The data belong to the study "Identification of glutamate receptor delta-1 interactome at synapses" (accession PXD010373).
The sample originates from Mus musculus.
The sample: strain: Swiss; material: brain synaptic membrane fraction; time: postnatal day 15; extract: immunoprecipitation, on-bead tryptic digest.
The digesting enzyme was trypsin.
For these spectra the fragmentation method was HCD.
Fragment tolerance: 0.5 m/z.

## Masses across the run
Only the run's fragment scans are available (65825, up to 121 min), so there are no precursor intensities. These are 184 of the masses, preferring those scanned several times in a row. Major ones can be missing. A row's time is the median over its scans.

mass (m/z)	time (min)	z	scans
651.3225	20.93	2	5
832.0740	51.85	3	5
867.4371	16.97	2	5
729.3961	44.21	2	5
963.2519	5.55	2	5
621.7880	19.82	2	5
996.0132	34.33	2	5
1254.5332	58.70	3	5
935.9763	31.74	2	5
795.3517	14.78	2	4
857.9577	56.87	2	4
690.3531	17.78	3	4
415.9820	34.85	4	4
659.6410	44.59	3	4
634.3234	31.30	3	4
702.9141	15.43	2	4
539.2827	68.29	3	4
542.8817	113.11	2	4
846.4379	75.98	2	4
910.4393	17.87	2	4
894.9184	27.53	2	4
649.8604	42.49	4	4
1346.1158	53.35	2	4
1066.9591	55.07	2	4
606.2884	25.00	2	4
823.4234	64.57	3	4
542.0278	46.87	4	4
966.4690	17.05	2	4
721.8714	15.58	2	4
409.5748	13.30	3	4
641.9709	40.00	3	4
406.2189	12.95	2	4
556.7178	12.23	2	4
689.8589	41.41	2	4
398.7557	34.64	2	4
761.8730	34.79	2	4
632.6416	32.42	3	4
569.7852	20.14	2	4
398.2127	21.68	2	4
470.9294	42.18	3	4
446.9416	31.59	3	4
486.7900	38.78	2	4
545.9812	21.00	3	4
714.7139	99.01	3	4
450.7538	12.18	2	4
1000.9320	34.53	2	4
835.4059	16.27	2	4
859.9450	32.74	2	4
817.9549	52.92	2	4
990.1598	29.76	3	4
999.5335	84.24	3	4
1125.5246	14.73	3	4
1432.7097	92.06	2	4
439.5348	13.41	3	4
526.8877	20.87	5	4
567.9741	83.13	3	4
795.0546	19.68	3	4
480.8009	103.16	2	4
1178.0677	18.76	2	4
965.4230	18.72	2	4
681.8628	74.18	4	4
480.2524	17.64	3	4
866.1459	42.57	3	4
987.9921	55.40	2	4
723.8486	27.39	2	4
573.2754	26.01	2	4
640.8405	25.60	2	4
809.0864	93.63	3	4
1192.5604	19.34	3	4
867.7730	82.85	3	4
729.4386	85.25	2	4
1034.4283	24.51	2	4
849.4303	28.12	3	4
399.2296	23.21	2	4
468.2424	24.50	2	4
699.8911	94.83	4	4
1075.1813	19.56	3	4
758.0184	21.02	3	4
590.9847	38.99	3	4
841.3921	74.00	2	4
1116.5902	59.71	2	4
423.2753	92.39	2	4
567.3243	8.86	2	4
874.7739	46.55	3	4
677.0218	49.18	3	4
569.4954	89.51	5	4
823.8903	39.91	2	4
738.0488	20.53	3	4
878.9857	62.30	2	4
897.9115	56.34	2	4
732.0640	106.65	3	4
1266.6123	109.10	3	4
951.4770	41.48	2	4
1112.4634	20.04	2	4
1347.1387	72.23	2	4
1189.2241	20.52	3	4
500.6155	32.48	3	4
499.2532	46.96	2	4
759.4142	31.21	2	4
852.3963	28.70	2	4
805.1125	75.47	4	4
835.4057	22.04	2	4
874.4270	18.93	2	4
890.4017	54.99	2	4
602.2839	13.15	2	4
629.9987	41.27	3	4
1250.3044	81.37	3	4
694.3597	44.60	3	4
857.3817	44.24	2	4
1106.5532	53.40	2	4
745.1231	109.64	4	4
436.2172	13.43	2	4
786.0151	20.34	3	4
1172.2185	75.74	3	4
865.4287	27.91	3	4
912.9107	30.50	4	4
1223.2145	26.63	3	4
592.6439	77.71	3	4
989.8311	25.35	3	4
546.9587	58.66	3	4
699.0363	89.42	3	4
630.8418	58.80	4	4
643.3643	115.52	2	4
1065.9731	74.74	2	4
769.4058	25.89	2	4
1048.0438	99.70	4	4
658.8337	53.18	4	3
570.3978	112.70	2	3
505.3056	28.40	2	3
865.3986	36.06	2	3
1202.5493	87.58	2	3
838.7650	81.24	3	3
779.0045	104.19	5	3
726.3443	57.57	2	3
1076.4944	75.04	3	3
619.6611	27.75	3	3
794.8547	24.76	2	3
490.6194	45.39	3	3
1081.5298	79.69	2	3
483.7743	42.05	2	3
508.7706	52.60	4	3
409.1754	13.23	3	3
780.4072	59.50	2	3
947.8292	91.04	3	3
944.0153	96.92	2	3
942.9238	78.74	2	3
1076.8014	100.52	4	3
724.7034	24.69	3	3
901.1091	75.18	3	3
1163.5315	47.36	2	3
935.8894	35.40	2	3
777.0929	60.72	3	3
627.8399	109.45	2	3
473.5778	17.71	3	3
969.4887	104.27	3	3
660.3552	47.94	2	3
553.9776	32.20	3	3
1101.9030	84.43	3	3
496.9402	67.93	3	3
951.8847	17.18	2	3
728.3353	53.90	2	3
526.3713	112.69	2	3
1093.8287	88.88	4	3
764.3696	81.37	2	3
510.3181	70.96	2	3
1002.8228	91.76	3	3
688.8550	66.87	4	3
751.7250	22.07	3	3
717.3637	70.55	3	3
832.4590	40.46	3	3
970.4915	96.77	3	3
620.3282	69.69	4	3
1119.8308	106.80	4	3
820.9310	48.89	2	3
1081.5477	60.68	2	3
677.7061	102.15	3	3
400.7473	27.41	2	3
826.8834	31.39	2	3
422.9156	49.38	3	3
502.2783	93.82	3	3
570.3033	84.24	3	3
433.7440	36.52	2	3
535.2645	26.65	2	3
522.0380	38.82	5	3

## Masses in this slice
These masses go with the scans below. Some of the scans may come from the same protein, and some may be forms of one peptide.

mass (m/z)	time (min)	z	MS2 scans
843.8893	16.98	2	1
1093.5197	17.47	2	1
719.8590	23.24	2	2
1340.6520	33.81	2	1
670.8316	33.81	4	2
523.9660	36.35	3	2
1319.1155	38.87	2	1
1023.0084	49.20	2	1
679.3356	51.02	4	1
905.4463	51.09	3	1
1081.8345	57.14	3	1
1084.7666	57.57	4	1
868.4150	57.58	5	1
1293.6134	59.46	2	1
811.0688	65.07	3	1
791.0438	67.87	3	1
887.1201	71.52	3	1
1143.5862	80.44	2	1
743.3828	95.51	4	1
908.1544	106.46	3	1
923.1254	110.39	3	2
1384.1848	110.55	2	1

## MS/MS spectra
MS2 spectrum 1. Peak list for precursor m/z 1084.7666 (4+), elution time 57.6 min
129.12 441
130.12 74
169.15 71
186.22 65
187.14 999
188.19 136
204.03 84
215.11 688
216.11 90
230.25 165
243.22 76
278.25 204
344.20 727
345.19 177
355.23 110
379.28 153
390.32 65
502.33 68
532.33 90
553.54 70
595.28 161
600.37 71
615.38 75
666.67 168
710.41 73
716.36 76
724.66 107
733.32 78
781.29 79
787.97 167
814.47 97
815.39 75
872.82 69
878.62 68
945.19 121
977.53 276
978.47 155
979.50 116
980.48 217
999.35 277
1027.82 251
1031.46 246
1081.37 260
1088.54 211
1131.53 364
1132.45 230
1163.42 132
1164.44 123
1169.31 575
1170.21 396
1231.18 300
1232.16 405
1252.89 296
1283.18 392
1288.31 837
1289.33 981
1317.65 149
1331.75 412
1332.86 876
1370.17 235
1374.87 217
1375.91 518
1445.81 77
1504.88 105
Explained peaks: 278.25 is y2+ +KM; 379.28 is y3+ +T; 595.28 is y5+ +SE; 710.41 is y6+ +D; 781.29 is y7+ +A; 977.53 is y9+ +PV; 553.54 is y10++ +K; 1331.75 is y12+ +PE; 666.67 is y12++; 787.97 is y14++ +NE; 1445.81 is y25++; 1131.53 is y29+++; 1169.31 is y30+++ +I; 1231.18 is y32+++ +SV; 1288.31 is y34+++ +GN; 1374.87 is y36+++ +EM; 215.11 is b2+ +DV; 344.20 is b3+ +E; 532.33 is b5+ +MG; 733.32 is b7+ +NS; 1317.65 is b12+; 716.36 is b7-NH3+; 814.47 is b8-H2O+; 187.14 is a2+; 1088.54 is y10-NH3+ or y28+++; 978.47 is y9+ isotope
Assignment: DVEMGNSVIEENEMKKPYQLIAQDNEPEKPVADSETKM
ID confidence: 0.99
From: Excitatory amino acid transporter 1 (Slc1a3, P56564)

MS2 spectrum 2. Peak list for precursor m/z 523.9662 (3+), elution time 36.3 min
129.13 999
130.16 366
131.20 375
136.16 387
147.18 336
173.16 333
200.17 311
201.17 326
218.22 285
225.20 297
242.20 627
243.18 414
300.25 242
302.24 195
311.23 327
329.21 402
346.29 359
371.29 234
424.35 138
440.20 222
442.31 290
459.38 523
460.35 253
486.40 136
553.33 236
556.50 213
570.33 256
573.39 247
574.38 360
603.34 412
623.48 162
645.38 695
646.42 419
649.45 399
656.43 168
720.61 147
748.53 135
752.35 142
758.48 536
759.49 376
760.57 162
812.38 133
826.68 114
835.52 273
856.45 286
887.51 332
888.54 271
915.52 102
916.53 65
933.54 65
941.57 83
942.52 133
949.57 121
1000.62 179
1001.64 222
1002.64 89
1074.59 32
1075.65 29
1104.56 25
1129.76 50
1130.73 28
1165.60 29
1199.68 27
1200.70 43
Explained peaks: 147.18 is y1+ +K; 218.22 is y2+ +A; 346.29 is y3+ +K; 459.38 is y4+ +I; 574.38 is y5+ +D; 645.38 is y6+ +A; 758.48 is y7+ +L; 887.51 is y8+ +E; 1000.62 is y9+ +L; 1199.68 is y11+ +AQ; 486.40 is y13+++ +QE; 242.20 is b2+ +LQ; 442.31 is b4+ +EA; 570.33 is b5+ +Q; 812.38 is b7+ +LE; 129.13 is y1-H2O+; 200.17 is y2-H2O+; 201.17 is y2-NH3+; 225.20 is b2-NH3+; 424.35 is b4-H2O+; 553.33 is b5-NH3+
Assignment: LQEAQLELADIKAK
ID confidence: 0.99
From: Protein phosphatase 1 regulatory subunit 12B (Ppp1r12b, Q8BG95)

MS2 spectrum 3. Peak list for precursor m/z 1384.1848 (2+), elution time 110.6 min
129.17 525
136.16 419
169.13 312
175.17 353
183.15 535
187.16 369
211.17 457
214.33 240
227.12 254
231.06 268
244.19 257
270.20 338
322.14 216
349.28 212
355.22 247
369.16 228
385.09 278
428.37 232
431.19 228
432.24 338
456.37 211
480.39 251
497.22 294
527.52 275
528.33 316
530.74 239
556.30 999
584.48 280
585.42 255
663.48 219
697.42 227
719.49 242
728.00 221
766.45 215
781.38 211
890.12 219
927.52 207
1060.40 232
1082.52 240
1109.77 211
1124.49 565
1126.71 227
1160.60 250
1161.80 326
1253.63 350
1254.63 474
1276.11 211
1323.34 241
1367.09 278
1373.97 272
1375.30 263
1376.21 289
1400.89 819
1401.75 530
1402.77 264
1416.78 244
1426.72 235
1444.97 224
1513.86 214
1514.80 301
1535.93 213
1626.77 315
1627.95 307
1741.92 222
Explained peaks: 175.17 is y1+ +R; 556.30 is y5+; 719.49 is y6+ +Y; 1253.63 is y10+; 1400.89 is y11+ +F; 1513.86 is y12+ +L; 1626.77 is y13+ +L; 927.52 is y15++ +QV; 1254.63 is b11+; 1514.80 is b13+ +LF; 270.20 is y2-H2O+; 432.24 is b4-H2O+; 766.45 is b7-NH3+; 1124.49 is y9+ or b10-NH3+; 1375.30 is precursor-H2O++; 136.16 is Y immonium; 1401.75 is y11+ isotope; 1627.95 is y13+ isotope
Assignment: QSFSLYGMQVLLFENQYYPNGIR
ID confidence: 0.90
From: IQ motif and SEC7 domain-containing protein 1 (Iqsec1, Q8R0S2)

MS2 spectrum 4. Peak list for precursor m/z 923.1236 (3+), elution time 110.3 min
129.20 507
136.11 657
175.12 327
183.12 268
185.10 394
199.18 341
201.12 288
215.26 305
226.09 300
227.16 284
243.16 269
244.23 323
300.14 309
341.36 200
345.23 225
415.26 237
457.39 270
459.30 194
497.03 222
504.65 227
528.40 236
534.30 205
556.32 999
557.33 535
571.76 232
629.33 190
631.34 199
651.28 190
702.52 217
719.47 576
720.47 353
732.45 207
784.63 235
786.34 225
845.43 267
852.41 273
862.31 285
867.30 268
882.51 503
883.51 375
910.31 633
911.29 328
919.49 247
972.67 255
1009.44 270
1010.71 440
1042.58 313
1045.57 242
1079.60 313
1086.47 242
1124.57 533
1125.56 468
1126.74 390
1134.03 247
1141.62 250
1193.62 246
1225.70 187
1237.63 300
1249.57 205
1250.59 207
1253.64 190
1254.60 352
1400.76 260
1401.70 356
The same neutral mass as scan 3, at another charge and at about the same time. Shared peaks include scan 3's b11+, y1+, y5+, y6+, y10+ and y11+.
Explained peaks: 175.12 is y1+ +R; 345.23 is y3+ +GI; 459.30 is y4+ +N; 556.32 is y5+ +P; 719.47 is y6+ +Y; 882.51 is y7+ +Y; 1010.71 is y8+ +Q; 1124.57 is y9+ +N; 1253.64 is y10+ +E; 1400.76 is y11+ +F; 1042.58 is b9+; 1141.62 is b10+ +V; 1254.60 is b11+ +L; 1237.63 is b11-NH3+; 136.11 is Y immonium; 720.47 is y6+ isotope; 1125.56 is y9+ isotope
Assignment: QSFSLYGMQVLLFENQYYPNGIR
ID confidence: 0.99
From: IQ motif and SEC7 domain-containing protein 1 (Iqsec1, Q8R0S2)

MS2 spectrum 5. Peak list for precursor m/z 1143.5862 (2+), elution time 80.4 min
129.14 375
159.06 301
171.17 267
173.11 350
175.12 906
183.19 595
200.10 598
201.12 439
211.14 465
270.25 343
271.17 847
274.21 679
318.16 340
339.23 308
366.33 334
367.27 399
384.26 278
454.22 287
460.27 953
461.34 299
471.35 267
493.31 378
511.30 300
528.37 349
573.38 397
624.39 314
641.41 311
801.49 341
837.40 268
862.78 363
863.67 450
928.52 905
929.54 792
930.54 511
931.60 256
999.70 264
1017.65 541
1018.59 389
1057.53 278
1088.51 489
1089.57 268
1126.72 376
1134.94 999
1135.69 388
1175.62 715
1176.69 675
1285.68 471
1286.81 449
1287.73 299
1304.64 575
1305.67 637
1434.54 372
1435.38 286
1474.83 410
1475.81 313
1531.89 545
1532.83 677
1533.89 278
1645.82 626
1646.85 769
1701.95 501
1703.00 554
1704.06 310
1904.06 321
Explained peaks: 175.12 is y1+ +R; 274.21 is y2+ +V; 460.27 is y3+ +W; 573.38 is y4+ +I; 801.49 is y6+ +EV; 930.54 is y7+ +E; 1017.65 is y8+ +S; 1088.51 is y9+ +A; 1175.62 is y10+ +S; 1304.64 is y11+ +E; 1474.83 is y13+ +GL; 1531.89 is y14+ +G; 1645.82 is y15+ +N; 200.10 is b2+ +QA; 271.17 is b3+ +A; 384.26 is b4+ +L; 471.35 is b5+ +S; 528.37 is b6+ +G; 641.41 is b7+ +I; 999.70 is y19-H2O++; 367.27 is b4-NH3+; 454.22 is b5-NH3+; 511.30 is b6-NH3+; 624.39 is b7-NH3+; 1134.94 is precursor-H2O++; 159.06 is W immonium; 461.34 is y3+ isotope; 931.60 is y7+ isotope; 1018.59 is y8+ isotope; 1089.57 is y9+ isotope; 1475.81 is y13+ isotope; 1646.85 is y15+ isotope
Assignment: QAALSGINGGLESASEEVIWVR
ID confidence: 0.99
From: Rho guanine nucleotide exchange factor TIAM1 (Tiam1, Q60610)

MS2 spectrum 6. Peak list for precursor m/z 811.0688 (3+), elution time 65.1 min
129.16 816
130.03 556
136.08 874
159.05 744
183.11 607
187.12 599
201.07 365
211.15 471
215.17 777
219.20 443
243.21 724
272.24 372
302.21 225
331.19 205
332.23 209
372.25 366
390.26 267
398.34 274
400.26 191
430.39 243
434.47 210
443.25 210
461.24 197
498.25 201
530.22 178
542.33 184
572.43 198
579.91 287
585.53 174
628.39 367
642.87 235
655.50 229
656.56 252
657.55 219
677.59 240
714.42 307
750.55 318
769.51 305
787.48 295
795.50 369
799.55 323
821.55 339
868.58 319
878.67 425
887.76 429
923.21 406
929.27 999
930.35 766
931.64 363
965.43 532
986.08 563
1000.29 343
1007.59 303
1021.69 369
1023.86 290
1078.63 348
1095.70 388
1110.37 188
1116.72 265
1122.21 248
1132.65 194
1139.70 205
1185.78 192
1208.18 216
Explained peaks: 331.19 is y3+ +AIK; 430.39 is y4+ +V; 795.50 is y7+ +HLD; 398.34 is y7++; 1095.70 is y9+ +HY; 677.59 is y11++ +EE; 878.67 is y15++; 929.27 is y16++ +T; 243.21 is b2+ +EL; 390.26 is b3+ +F; 461.24 is b4+ +A; 129.16 is y1-H2O+; 443.25 is b4-H2O+; 530.22 is b10-H2O++; 215.17 is a2+; 136.08 is Y immonium
Assignment: ELFALTDAESEEHYHLDVAIK at M+1
ID confidence: 0.99
From: Rho guanine nucleotide exchange factor TIAM1 (Tiam1, Q60610)

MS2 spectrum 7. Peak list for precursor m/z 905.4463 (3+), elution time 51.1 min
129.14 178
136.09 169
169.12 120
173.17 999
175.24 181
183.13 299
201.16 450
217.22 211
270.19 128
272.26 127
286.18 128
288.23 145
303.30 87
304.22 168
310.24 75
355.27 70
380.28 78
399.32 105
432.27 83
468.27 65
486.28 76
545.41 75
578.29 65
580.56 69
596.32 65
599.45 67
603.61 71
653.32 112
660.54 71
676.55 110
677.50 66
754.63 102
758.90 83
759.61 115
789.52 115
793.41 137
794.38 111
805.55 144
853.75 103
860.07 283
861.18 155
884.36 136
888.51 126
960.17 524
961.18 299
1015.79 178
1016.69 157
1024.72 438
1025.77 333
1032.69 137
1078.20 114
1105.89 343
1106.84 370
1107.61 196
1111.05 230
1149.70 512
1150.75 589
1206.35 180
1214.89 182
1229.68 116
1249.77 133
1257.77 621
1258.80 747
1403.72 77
Explained peaks: 303.30 is y2+ +RK; 432.27 is y3+ +E; 545.41 is y4+ +L; 676.55 is y5+ +M; 805.55 is y6+ +E; 1032.69 is y8+ +QV; 1403.72 is y11+ +QDK; 758.90 is y12++ +L; 860.07 is y14++ +SD; 960.17 is y16++ +LS; 1024.72 is y17++ +E; 1105.89 is y18++ +Y; 1149.70 is y19++ +S; 1257.77 is y21++ +SE; 201.16 is b2+ +SL; 288.23 is b3+ +S; 129.14 is y1-H2O+; 286.18 is y2-NH3+; 183.13 is b2-H2O+; 270.19 is b3-H2O+; 486.28 is b5-H2O+; 173.17 is a2+; 136.09 is Y immonium
Assignment: SLSESYELSSDLQDKQVEMLERK
ID confidence: 0.99
From: IQ motif and SEC7 domain-containing protein 1 (Iqsec1, Q8R0S2)

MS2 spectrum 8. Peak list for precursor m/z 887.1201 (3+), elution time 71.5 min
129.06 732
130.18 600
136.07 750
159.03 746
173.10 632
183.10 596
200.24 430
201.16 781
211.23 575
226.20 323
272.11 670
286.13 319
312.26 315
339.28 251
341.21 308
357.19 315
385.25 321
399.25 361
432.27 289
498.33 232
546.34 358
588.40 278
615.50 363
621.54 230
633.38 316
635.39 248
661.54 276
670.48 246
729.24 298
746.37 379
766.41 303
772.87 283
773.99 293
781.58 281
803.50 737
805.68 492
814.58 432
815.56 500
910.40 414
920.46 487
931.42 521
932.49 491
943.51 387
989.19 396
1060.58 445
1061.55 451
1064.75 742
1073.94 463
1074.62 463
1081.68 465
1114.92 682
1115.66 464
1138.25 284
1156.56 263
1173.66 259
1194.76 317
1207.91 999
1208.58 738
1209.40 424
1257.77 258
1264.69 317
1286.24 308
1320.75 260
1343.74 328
Explained peaks: 312.26 is y2+ +HR; 399.25 is y3+ +S; 546.34 is y4+ +F; 633.38 is y5+ +S; 746.37 is y6+ +L; 803.50 is y7+ +G; 931.42 is y8+ +Q; 1060.58 is y9+ +E; 1320.75 is y11+ +LF; 1081.68 is y18++; 1138.25 is y19++ +L; 1194.76 is y20++ +L; 201.16 is b2+ +EA; 272.11 is b3+ +A; 385.25 is b4+ +L; 498.33 is b5+ +L; 670.48 is b12++; 183.10 is b2-H2O+; 173.10 is a2+
Assignment: EAALLNLKDNQELFEQGLSFSHR
ID confidence: 0.99
From: Large ribosomal subunit protein mL44 (Mrpl44, Q9CY73)

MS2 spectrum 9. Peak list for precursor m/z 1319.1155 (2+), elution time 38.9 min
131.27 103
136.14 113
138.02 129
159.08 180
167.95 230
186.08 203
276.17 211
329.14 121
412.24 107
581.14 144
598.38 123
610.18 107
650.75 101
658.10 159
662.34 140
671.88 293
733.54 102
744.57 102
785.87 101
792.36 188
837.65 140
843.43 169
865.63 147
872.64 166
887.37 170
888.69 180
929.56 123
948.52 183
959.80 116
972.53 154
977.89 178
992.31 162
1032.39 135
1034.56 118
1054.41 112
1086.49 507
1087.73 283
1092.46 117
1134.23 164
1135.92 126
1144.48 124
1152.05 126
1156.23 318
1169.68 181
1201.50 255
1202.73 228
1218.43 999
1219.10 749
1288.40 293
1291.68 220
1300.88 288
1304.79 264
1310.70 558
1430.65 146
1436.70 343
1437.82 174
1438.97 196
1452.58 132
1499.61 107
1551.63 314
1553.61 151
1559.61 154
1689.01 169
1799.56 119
Explained peaks: 276.17 is y2+ +TR; 1436.70 is y14+; 1551.63 is y15+ +D; 1218.43 is y23++; 1086.49 is b10+; 1201.50 is b11+ +D; 650.75 is b12++ +V; 186.08 is b2-NH3+; 1499.61 is b14-NH3+; 1437.82 is y14+ isotope
Assignment: SDISERPSVDDVESETGSTGALETR
ID confidence: 0.90
From: Phospholipid transfer protein C2CD2L (C2cd2l, Q80X80)

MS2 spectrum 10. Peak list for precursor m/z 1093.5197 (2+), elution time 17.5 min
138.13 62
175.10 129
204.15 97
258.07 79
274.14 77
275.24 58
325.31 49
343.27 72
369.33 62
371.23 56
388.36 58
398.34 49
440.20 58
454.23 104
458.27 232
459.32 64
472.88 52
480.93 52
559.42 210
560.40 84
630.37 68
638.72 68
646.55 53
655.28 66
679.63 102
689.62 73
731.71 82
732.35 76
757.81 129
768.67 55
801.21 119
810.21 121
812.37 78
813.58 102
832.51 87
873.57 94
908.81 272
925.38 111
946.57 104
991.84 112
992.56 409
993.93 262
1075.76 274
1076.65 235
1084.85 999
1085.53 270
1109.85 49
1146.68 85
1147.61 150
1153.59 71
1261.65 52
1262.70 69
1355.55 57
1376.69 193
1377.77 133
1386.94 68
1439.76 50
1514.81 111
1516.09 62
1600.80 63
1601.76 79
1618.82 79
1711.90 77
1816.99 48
Explained peaks: 175.10 is y1+ +R; 274.14 is y2+ +V; 559.42 is y5+ +TPS; 630.37 is y6+ +A; 832.51 is y8+ +TT; 946.57 is y9+ +N; 1146.68 is y11+ +LS; 1261.65 is y12+ +D; 1376.69 is y13+ +D; 757.81 is y14++ +H; 1600.80 is y15+ +S; 801.21 is y15++; 908.81 is y17++ +SQ; 993.93 is y19++ +GL; 258.07 is b3+ +EAG; 371.23 is b4+ +L; 810.21 is b8+; 925.38 is b9+ +D; 1153.59 is b11+ +DL; 440.20 is b5-H2O+; 655.28 is b7-H2O+; 458.27 is b5+ or y4+; 1084.85 is precursor-H2O++; 560.40 is y5+ isotope; 1377.77 is y13+ isotope
Assignment: EAGLSQSHDDLSNTTATPSVR
ID confidence: 0.99
From: Phospholipid transfer protein C2CD2L (C2cd2l, Q80X80)

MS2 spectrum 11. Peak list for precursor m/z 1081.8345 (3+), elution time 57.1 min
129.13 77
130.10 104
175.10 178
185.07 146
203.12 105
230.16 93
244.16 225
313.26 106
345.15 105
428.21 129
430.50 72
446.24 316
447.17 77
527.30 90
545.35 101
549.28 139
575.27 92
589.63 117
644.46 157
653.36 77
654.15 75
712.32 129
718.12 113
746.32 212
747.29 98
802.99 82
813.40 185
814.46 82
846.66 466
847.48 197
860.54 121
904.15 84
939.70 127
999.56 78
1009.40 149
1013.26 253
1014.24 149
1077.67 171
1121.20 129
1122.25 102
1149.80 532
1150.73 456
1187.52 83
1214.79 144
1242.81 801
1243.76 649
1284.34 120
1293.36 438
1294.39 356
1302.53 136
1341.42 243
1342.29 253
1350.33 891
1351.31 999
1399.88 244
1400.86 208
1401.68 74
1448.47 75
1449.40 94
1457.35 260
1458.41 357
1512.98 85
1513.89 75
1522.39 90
Explained peaks: 175.10 is y1+ +R; 644.46 is y5+; 860.54 is y7+ +TD; 589.63 is y10++ +TTD; 653.36 is y12++ +GA; 718.12 is y13++ +E; 802.99 is y15++ +GI; 846.66 is y16++ +S; 904.15 is y17++ +D; 939.70 is y18++ +A; 1013.26 is y19++ +F; 1077.67 is y20++ +E; 1121.20 is y21++ +S; 1149.80 is y22++ +G; 1242.81 is y24++ +GE; 1293.36 is y25++ +T; 1350.33 is y26++ +N; 1399.88 is y27++ +V; 203.12 is b2+ +TT; 446.24 is b4+ +QD; 545.35 is b5+ +V; 1284.34 is y25-H2O++; 185.07 is b2-H2O+; 428.21 is b4-H2O+; 527.30 is b5-H2O+; 313.26 is y2-H2O+ or b3-H2O+; 1457.35 is y28++ or b29++; 447.17 is b4+ isotope
Assignment: TTQDVNTGEGSEFADSGIEGATTDTDLLSRR
ID confidence: 0.99
From: Rho guanine nucleotide exchange factor TIAM1 (Tiam1, Q60610)

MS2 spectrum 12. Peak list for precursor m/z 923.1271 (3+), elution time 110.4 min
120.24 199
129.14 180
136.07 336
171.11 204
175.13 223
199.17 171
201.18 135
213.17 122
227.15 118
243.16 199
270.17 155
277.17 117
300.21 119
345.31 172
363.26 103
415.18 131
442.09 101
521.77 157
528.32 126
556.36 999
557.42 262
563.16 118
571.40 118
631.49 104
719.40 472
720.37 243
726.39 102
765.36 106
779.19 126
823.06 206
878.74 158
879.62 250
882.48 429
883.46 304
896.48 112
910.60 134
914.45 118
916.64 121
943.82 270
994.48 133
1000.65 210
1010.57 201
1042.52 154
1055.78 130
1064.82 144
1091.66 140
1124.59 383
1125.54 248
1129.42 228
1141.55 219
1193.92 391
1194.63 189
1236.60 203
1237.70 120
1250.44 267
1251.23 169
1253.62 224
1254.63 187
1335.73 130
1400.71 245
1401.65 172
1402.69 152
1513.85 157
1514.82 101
Same neutral mass as scan 3, at another charge and at about the same time. Shared peaks include scan 3's y1+, y5+, y6+, y10+, y11+ and y12+.
Explained peaks: 175.13 is y1+ +R; 345.31 is y3+ +GI; 556.36 is y5+ +PN; 719.40 is y6+ +Y; 882.48 is y7+ +Y; 1010.57 is y8+ +Q; 1124.59 is y9+ +N; 1253.62 is y10+ +E; 1400.71 is y11+ +F; 1513.85 is y12+ +L; 363.26 is b3+ +QSF; 726.39 is b6+ +SLY; 914.45 is b8+ +GM; 1042.52 is b9+ +Q; 1141.55 is b10+ +V; 879.62 is b15++; 943.82 is b16++ +Q; 199.17 is b2-NH3+; 765.36 is b7-H2O+; 896.48 is b8-H2O+; 1236.60 is y10-NH3+ or b11-H2O+; 120.24 is F immonium; 136.07 is Y immonium; 557.42 is y5+ isotope; 720.37 is y6+ isotope; 883.46 is y7+ isotope; 1125.54 is y9+ isotope; 1401.65 is y11+ isotope
Assignment: QSFSLYGMQVLLFENQYYPNGIR
ID confidence: 0.99
From: IQ motif and SEC7 domain-containing protein 1 (Iqsec1, Q8R0S2)

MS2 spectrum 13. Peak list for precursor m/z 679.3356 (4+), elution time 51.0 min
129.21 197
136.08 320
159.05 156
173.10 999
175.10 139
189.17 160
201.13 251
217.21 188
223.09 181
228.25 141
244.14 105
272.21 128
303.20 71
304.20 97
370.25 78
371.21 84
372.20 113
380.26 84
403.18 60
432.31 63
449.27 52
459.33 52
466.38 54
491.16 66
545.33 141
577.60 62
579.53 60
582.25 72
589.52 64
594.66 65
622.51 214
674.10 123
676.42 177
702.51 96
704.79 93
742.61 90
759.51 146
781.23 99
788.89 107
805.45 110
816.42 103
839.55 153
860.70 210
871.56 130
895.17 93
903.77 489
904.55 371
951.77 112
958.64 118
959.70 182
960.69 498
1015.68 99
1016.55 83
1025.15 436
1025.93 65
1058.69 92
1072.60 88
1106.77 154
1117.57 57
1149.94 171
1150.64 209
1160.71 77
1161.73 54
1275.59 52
The same neutral mass as scan 7, at another charge and at about the same time. Shared peaks include that scan's b2+, y2+, y3+, y4+, y5+, y6+ and y19++.
Explained peaks: 303.20 is y2+ +RK; 432.31 is y3+ +E; 545.33 is y4+ +L; 676.42 is y5+ +M; 805.45 is y6+ +E; 403.18 is y6++; 1160.71 is y9+ +KQV; 702.51 is y11++ +QD; 816.42 is y13++ +DL; 903.77 is y15++ +SS; 1149.94 is y19++; 201.13 is b2+ +SL; 129.21 is y1-H2O+; 173.10 is a2+; 1015.68 is y17-H2O++ or y8-NH3+; 136.08 is Y immonium; 1161.73 is y9+ isotope
Assignment: SLSESYELSSDLQDKQVEMLERK
ID confidence: 0.99
From: IQ motif and SEC7 domain-containing protein 1 (Iqsec1, Q8R0S2)

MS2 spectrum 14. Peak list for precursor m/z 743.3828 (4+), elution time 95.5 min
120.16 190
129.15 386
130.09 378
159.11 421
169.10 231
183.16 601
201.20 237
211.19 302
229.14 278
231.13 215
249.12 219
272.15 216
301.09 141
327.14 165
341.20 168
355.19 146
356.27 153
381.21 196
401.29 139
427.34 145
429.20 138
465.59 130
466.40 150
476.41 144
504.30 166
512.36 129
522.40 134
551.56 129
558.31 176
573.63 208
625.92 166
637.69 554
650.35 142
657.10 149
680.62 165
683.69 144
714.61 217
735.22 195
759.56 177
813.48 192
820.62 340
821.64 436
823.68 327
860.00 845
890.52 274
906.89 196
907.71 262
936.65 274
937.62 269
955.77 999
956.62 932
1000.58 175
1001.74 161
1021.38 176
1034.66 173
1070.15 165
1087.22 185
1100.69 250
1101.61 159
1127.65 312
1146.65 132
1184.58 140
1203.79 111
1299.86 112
Explained peaks: 522.40 is y4+; 650.35 is y5+ +K; 820.62 is y7+ +AV; 714.61 is y12++; 906.89 is y17++; 955.77 is y18++ +P; 637.69 is y18+++; 229.14 is b2+ +VE; 129.15 is y1-H2O+; 1184.58 is y10-NH3+; 211.19 is b2-H2O+; 201.20 is a2+; 504.30 is b5+ or y4-H2O+; 120.16 is F immonium
Assignment: VEGAFPVTM(ox)LPGDGVGPELMHAVKEVFK
ID confidence: 0.90
From: Isocitrate dehydrogenase [NAD] subunit, mitochondrial (Idh3b, Q91VA7)

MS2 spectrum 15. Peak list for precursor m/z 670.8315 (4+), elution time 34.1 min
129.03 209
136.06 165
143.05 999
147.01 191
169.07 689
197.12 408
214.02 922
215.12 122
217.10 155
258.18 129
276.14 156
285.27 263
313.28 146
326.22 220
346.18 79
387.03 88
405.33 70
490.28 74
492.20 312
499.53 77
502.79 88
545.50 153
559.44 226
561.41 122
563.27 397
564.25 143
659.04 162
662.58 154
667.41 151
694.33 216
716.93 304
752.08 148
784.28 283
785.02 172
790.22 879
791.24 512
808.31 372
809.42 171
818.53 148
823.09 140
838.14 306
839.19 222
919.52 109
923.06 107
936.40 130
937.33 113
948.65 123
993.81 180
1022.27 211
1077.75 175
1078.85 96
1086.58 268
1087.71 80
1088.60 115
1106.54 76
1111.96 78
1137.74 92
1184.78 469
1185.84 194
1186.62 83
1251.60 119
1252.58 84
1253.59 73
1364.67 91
Explained peaks: 147.01 is y1+ +K; 276.14 is y2+ +E; 492.20 is y4+ +SE; 563.27 is y5+ +A; 694.33 is y6+ +M; 808.31 is y7+ +N; 936.40 is y8+ +Q; 1251.60 is y11+ +SEV; 1364.67 is y12+ +L; 948.65 is y16++; 1022.27 is y17++ +F; 1086.58 is y18++ +E; 1184.78 is y20++ +PV; 790.22 is y20+++; 143.05 is b2+ +AA; 214.02 is b3+ +A; 313.28 is b4+ +V; 659.04 is b12++; 129.03 is y1-H2O+; 258.18 is y2-H2O+; 564.25 is y5+ isotope; 809.42 is y7+ isotope; 1252.58 is y11+ isotope
Assignment: AAAVPVEFKEHHLSEVQNMASEEK
ID confidence: 0.99
From: Isocitrate dehydrogenase [NAD] subunit, mitochondrial (Idh3b, Q91VA7)

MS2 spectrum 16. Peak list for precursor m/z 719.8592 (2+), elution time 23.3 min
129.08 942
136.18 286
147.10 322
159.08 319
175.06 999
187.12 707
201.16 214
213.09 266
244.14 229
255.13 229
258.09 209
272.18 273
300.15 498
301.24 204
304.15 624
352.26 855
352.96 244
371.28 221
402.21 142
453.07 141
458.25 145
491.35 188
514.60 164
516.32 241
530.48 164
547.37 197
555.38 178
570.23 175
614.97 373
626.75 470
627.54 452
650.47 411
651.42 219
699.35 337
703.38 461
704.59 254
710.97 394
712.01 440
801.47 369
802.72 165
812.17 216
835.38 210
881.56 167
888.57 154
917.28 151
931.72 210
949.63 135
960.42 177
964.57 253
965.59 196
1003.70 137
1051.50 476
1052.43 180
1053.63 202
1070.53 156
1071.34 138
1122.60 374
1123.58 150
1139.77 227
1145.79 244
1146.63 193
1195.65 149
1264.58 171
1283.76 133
Explained peaks: 175.06 is y1+ +R; 703.38 is y5+; 491.35 is y7++ +YD; 1139.77 is y9+ +AS; 570.23 is y9++; 626.75 is y10++ +L; 187.12 is b2+ +GE; 300.15 is b3+ +L; 371.28 is b4+ +A; 458.25 is b5+ +S; 1264.58 is b11+; 555.38 is y4-NH3+; 159.08 is a2+; 272.18 is a3+; 710.97 is precursor-H2O++; 136.18 is Y immonium
Assignment: GELASYDMQLRR
ID confidence: 0.99
From: Isocitrate dehydrogenase [NAD] subunit, mitochondrial (Idh3b, Q91VA7)

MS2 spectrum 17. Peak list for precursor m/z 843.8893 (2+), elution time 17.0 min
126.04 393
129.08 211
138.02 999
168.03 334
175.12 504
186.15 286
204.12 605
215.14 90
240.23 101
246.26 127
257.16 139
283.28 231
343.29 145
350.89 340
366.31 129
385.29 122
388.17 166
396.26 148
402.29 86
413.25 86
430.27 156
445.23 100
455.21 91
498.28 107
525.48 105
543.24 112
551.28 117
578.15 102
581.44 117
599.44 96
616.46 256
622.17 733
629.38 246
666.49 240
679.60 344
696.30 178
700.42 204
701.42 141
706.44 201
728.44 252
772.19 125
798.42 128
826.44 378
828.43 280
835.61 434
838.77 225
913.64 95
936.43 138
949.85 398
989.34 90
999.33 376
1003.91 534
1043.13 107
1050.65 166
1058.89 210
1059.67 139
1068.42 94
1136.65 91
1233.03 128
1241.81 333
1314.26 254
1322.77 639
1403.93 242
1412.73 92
Explained peaks: 175.12 is y1+ +R; 629.38 is y5+; 700.42 is y6+ +A; 622.17 is y10++; 679.60 is y11++ +D; 215.14 is b2+ +TL; 798.42 is y7-NH3+; 445.23 is b4+ or y3+
Assignment: TLDDYYTDASPNRR
ID confidence: 0.90
From: Phospholipase ABHD3 (Abhd3, Q91ZH7)

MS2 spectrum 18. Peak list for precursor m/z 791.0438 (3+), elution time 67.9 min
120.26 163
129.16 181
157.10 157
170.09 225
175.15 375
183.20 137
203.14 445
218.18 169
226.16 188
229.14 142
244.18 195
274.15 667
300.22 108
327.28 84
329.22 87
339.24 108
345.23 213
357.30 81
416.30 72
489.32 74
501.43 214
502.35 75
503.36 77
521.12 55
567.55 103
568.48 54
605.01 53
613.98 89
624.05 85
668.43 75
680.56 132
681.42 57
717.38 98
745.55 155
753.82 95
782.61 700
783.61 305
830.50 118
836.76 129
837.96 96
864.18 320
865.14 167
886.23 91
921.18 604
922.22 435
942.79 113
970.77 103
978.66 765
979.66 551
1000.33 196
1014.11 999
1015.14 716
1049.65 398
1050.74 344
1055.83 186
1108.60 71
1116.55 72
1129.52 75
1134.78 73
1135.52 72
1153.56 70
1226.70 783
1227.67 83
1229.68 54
Explained peaks: 175.15 is y1+ +R; 501.43 is y4+ +GIR; 745.55 is y6+ +ED; 567.55 is y10++; 624.05 is y11++ +L; 680.56 is y12++ +L; 753.82 is y13++ +F; 782.61 is y14++ +G; 864.18 is y15++ +Y; 921.18 is y16++ +N; 978.66 is y17++ +D; 1014.11 is y18++ +A; 1049.65 is y19++ +A; 203.14 is b2+ +SD; 274.15 is b3+ +A; 345.23 is b4+ +A; 416.30 is b5+ +A; 1116.55 is y10-NH3+; 1229.68 is y11-NH3+; 327.28 is b4-H2O+; 1108.60 is b11-NH3+; 120.26 is F immonium; 502.35 is y4+ isotope
Assignment: SDAAADNYGFLLSSVDEDGIRR
ID confidence: 0.99
From: Rho guanine nucleotide exchange factor TIAM1 (Tiam1, Q60610)

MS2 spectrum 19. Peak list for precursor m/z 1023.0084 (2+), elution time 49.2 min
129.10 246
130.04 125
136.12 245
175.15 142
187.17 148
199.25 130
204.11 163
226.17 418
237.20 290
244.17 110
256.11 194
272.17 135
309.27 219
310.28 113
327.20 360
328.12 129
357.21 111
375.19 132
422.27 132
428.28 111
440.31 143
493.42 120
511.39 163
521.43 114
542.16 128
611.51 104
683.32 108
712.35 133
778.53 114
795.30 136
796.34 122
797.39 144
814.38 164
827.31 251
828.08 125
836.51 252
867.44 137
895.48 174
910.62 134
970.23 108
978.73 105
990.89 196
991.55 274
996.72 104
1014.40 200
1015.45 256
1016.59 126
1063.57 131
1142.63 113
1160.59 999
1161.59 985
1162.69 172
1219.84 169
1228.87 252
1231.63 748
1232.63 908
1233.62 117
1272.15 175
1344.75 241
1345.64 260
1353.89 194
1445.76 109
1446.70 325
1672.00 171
Explained peaks: 611.51 is y5+; 712.35 is y6+ +T; 1063.57 is y9+ +STY; 1160.59 is y10+ +P; 1231.63 is y11+ +A; 1344.75 is y12+ +I; 1445.76 is y13+ +T; 375.19 is b4+; 814.38 is b8+; 129.10 is y1-H2O+; 256.11 is b3-H2O+; 357.21 is b4-H2O+; 683.32 is b7-H2O+; 797.39 is b8-NH3+; 867.44 is b9-H2O+; 1142.63 is y10-H2O+ or a12+; 136.12 is Y immonium
Assignment: GSETPQTIAPSTYTSTYLK
ID confidence: 0.90
From: Protein phosphatase 1 regulatory subunit 12B (Ppp1r12b, Q8BG95)

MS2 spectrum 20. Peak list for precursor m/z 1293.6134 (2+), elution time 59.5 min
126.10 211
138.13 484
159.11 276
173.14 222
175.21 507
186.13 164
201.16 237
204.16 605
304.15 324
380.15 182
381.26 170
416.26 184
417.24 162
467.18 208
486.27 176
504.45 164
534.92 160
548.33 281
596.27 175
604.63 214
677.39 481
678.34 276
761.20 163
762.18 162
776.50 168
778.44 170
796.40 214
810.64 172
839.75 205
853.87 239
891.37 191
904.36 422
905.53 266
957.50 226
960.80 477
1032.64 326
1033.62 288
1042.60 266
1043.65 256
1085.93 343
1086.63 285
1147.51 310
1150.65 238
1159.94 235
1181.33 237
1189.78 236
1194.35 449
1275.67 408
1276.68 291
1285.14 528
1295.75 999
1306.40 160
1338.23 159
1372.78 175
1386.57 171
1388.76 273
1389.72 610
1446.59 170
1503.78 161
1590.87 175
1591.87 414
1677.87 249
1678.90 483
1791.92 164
Compared with scan 13, the neutral mass is about 128.10 Da lighter. Recurring here: that scan's b2+. Shifted by that mass: that scan's y2+ to 175.21 (y1+ here), y3+ to 304.15 (y2+ here), y5+ to 548.33 (y4+ here), y6+ to 677.39 (y5+ here), y9+ to 1032.64 (y8+ here).
Explained peaks: 175.21 is y1+ +R; 304.15 is y2+ +E; 548.33 is y4+ +ML; 677.39 is y5+ +E; 776.50 is y6+ +V; 904.36 is y7+ +Q; 1032.64 is y8+ +K; 1147.51 is y9+ +D; 1275.67 is y10+ +Q; 1388.76 is y11+ +L; 1503.78 is y12+ +D; 1590.87 is y13+ +S; 1677.87 is y14+ +S; 839.75 is y14++; 960.80 is y16++ +EL; 201.16 is b2+ +SL; 504.45 is b5+ +SES; 796.40 is b7+ +YE; 486.27 is b5-H2O+; 778.44 is b7-H2O+; 891.37 is b8-H2O+; 173.14 is a2+; 417.24 is b4+ or y3+; 1085.93 is y18++ or b19++; 678.34 is y5+ isotope; 905.53 is y7+ isotope; 1276.68 is y10+ isotope
Assignment: SLSESYELSSDLQDKQVEMLER
ID confidence: 0.99
From: IQ motif and SEC7 domain-containing protein 1 (Iqsec1, Q8R0S2)

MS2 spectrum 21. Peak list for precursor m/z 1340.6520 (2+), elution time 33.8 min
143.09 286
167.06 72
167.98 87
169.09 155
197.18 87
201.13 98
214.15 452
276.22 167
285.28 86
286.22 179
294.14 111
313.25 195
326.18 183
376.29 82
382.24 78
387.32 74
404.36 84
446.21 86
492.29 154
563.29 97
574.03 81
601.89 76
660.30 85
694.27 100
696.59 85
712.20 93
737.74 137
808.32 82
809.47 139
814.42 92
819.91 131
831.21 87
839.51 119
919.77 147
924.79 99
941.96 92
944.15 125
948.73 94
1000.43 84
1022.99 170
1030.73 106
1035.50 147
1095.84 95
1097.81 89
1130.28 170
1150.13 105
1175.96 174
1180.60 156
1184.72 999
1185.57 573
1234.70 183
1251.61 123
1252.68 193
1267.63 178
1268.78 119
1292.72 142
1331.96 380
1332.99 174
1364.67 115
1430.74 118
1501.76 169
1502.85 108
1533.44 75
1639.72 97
Same neutral mass as scan 15, at another charge and at about the same time. Recurring here: that scan's y4+, y5+, y6+, y7+, y11+, y12+, y16++ and y20++.
Explained peaks: 276.22 is y2+ +EK; 492.29 is y4+ +SE; 563.29 is y5+ +A; 694.27 is y6+ +M; 808.32 is y7+ +N; 1035.50 is y9+ +VQ; 1251.61 is y11+ +SE; 1364.67 is y12+ +L; 1501.76 is y13+ +H; 819.91 is y14++ +H; 948.73 is y16++ +KE; 1184.72 is y20++; 143.09 is b2+ +AA; 214.15 is b3+ +A; 313.25 is b4+ +V; 1267.63 is b23++; 387.32 is y3-H2O+; 285.28 is a4+; 382.24 is a5+; 1331.96 is precursor-H2O++; 1502.85 is y13+ isotope
Assignment: AAAVPVEFKEHHLSEVQNMASEEK
ID confidence: 0.99
From: Isocitrate dehydrogenase [NAD] subunit, mitochondrial (Idh3b, Q91VA7)

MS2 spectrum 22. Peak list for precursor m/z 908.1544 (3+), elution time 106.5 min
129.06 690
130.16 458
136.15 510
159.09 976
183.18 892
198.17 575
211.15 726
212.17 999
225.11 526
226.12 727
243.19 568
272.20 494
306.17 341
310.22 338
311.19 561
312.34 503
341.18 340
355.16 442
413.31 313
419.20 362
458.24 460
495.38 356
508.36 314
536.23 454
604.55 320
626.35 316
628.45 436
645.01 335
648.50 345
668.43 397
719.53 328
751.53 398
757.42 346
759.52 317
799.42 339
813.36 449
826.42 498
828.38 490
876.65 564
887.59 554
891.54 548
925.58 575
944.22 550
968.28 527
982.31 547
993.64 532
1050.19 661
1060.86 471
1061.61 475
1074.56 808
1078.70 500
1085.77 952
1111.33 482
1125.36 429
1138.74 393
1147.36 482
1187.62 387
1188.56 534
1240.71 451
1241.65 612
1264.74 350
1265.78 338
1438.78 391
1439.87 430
Explained peaks: 272.20 is y2+ +PR; 458.24 is y3+ +W; 628.45 is y5+ +GI; 757.42 is y6+ +E; 1074.56 is y9+ +GFL; 1187.62 is y10+ +I; 1438.78 is y13+ +GGH; 887.59 is y16++ +TAY; 944.22 is y17++ +L; 993.64 is y18++ +V; 1050.19 is y19++ +L; 1085.77 is y20++ +A; 1240.71 is y23++ +PNV; 243.19 is b2+ +QN; 136.15 is Y immonium; 159.09 is W immonium; 1439.87 is y13+ isotope
Assignment: QNPNVALVLTAYGGHIGFLEGIWPR
ID confidence: 0.99
From: Phospholipase ABHD3 (Abhd3, Q91ZH7)

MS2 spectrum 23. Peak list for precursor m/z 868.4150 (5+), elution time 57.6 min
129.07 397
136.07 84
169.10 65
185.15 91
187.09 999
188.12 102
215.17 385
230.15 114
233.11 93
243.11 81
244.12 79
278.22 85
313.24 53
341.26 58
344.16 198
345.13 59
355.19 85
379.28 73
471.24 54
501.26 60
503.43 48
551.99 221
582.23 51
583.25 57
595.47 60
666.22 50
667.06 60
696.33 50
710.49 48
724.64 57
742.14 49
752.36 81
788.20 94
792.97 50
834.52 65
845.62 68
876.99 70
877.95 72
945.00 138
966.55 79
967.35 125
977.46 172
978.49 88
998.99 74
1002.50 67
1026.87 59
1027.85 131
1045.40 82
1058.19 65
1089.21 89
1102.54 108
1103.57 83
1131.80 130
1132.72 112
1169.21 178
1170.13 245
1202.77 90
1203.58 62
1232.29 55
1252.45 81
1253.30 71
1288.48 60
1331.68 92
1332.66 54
Explained peaks: 278.22 is y2+ +KM; 379.28 is y3+ +T; 977.46 is y9+; 1331.68 is y12+ +PEK; 788.20 is y14++ +NE; 845.62 is y15++ +D; 945.00 is y17++ +AQ; 1058.19 is y19++ +LI; 1252.45 is y22++ +PYQ; 1045.40 is y27+++; 1169.21 is y30+++ +IEE; 215.17 is b2+ +DV; 344.16 is b3+ +E; 1102.54 is b19-H2O++; 187.09 is a2+; 136.07 is Y immonium; 978.49 is y9+ isotope; 1332.66 is y12+ isotope
Assignment: DVEMGNSVIEENEMKKPYQLIAQDNEPEKPVADSETKM at M+2
ID confidence: 0.80
Other candidates: DVEMGN(deam)SVIEENEMKKPYQLIAQDNEPEKPVADSETKM at M+1 (prob. 0.05)
The extra dalton could be deamidation or an isotope peak.
From: Excitatory amino acid transporter 1 (Slc1a3, P56564)

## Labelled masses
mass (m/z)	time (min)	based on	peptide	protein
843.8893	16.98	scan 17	TLDDYYTDASPNRR	Abhd3
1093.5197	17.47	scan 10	EAGLSQSHDDLSNTTATPSVR	C2cd2l
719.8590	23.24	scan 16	GELASYDMQLRR	Idh3b
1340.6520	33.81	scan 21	AAAVPVEFKEHHLSEVQNMASEEK	Idh3b
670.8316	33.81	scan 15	AAAVPVEFKEHHLSEVQNMASEEK	Idh3b
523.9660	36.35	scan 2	LQEAQLELADIKAK	Ppp1r12b
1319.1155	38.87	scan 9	SDISERPSVDDVESETGSTGALETR	C2cd2l
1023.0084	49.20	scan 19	GSETPQTIAPSTYTSTYLK	Ppp1r12b
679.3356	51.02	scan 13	SLSESYELSSDLQDKQVEMLERK	Iqsec1
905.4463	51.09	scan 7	SLSESYELSSDLQDKQVEMLERK	Iqsec1
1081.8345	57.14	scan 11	TTQDVNTGEGSEFADSGIEGATTDTDLLSRR	Tiam1
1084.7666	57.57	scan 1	DVEMGNSVIEENEMKKPYQLIAQDNEPEKPVADSETKM	Slc1a3
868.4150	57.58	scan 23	DVEMGNSVIEENEMKKPYQLIAQDNEPEKPVADSETKM at M+2 (uncertain)	Slc1a3
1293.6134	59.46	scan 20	SLSESYELSSDLQDKQVEMLER	Iqsec1
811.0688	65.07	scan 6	ELFALTDAESEEHYHLDVAIK at M+1	Tiam1
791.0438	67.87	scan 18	SDAAADNYGFLLSSVDEDGIRR	Tiam1
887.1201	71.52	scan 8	EAALLNLKDNQELFEQGLSFSHR	Mrpl44
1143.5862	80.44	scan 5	QAALSGINGGLESASEEVIWVR	Tiam1
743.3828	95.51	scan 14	VEGAFPVTM(ox)LPGDGVGPELMHAVKEVFK	Idh3b
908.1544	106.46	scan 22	QNPNVALVLTAYGGHIGFLEGIWPR	Abhd3
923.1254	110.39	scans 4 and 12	QSFSLYGMQVLLFENQYYPNGIR	Iqsec1
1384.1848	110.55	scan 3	QSFSLYGMQVLLFENQYYPNGIR	Iqsec1

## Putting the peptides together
- Scans 2 and 19: 2 peptides of Protein phosphatase 1 regulatory subunit 12B (Ppp1r12b, Q8BG95). These scans cover residues 536-554 and 894-907 of its 976 residues.
- Scans 3, 4, 7, 12, 13 and 20: 3 peptides of IQ motif and SEC7 domain-containing protein 1 (Iqsec1, Q8R0S2). These scans cover residues 104-126 and 802-824 of its 961 residues.
- Scans 5, 6, 11 and 18: 4 peptides of Rho guanine nucleotide exchange factor TIAM1 (Tiam1, Q60610). These scans cover residues 319-349, 851-872, 1202-1222 and 1556-1577 of its 1591 residues.
- Scans 9 and 10: 2 peptides of Phospholipid transfer protein C2CD2L (C2cd2l, Q80X80). These scans cover residues 606-630 and 656-676 of its 706 residues.
- Scans 14, 15, 16 and 21: 3 peptides of Isocitrate dehydrogenase [NAD] subunit, mitochondrial (Idh3b, Q91VA7). These scans cover residues 44-95 and 122-133 of its 384 residues.
- Scans 17 and 22: 2 peptides of Phospholipase ABHD3 (Abhd3, Q91ZH7). These scans cover residues 317-330 and 361-385 of its 411 residues.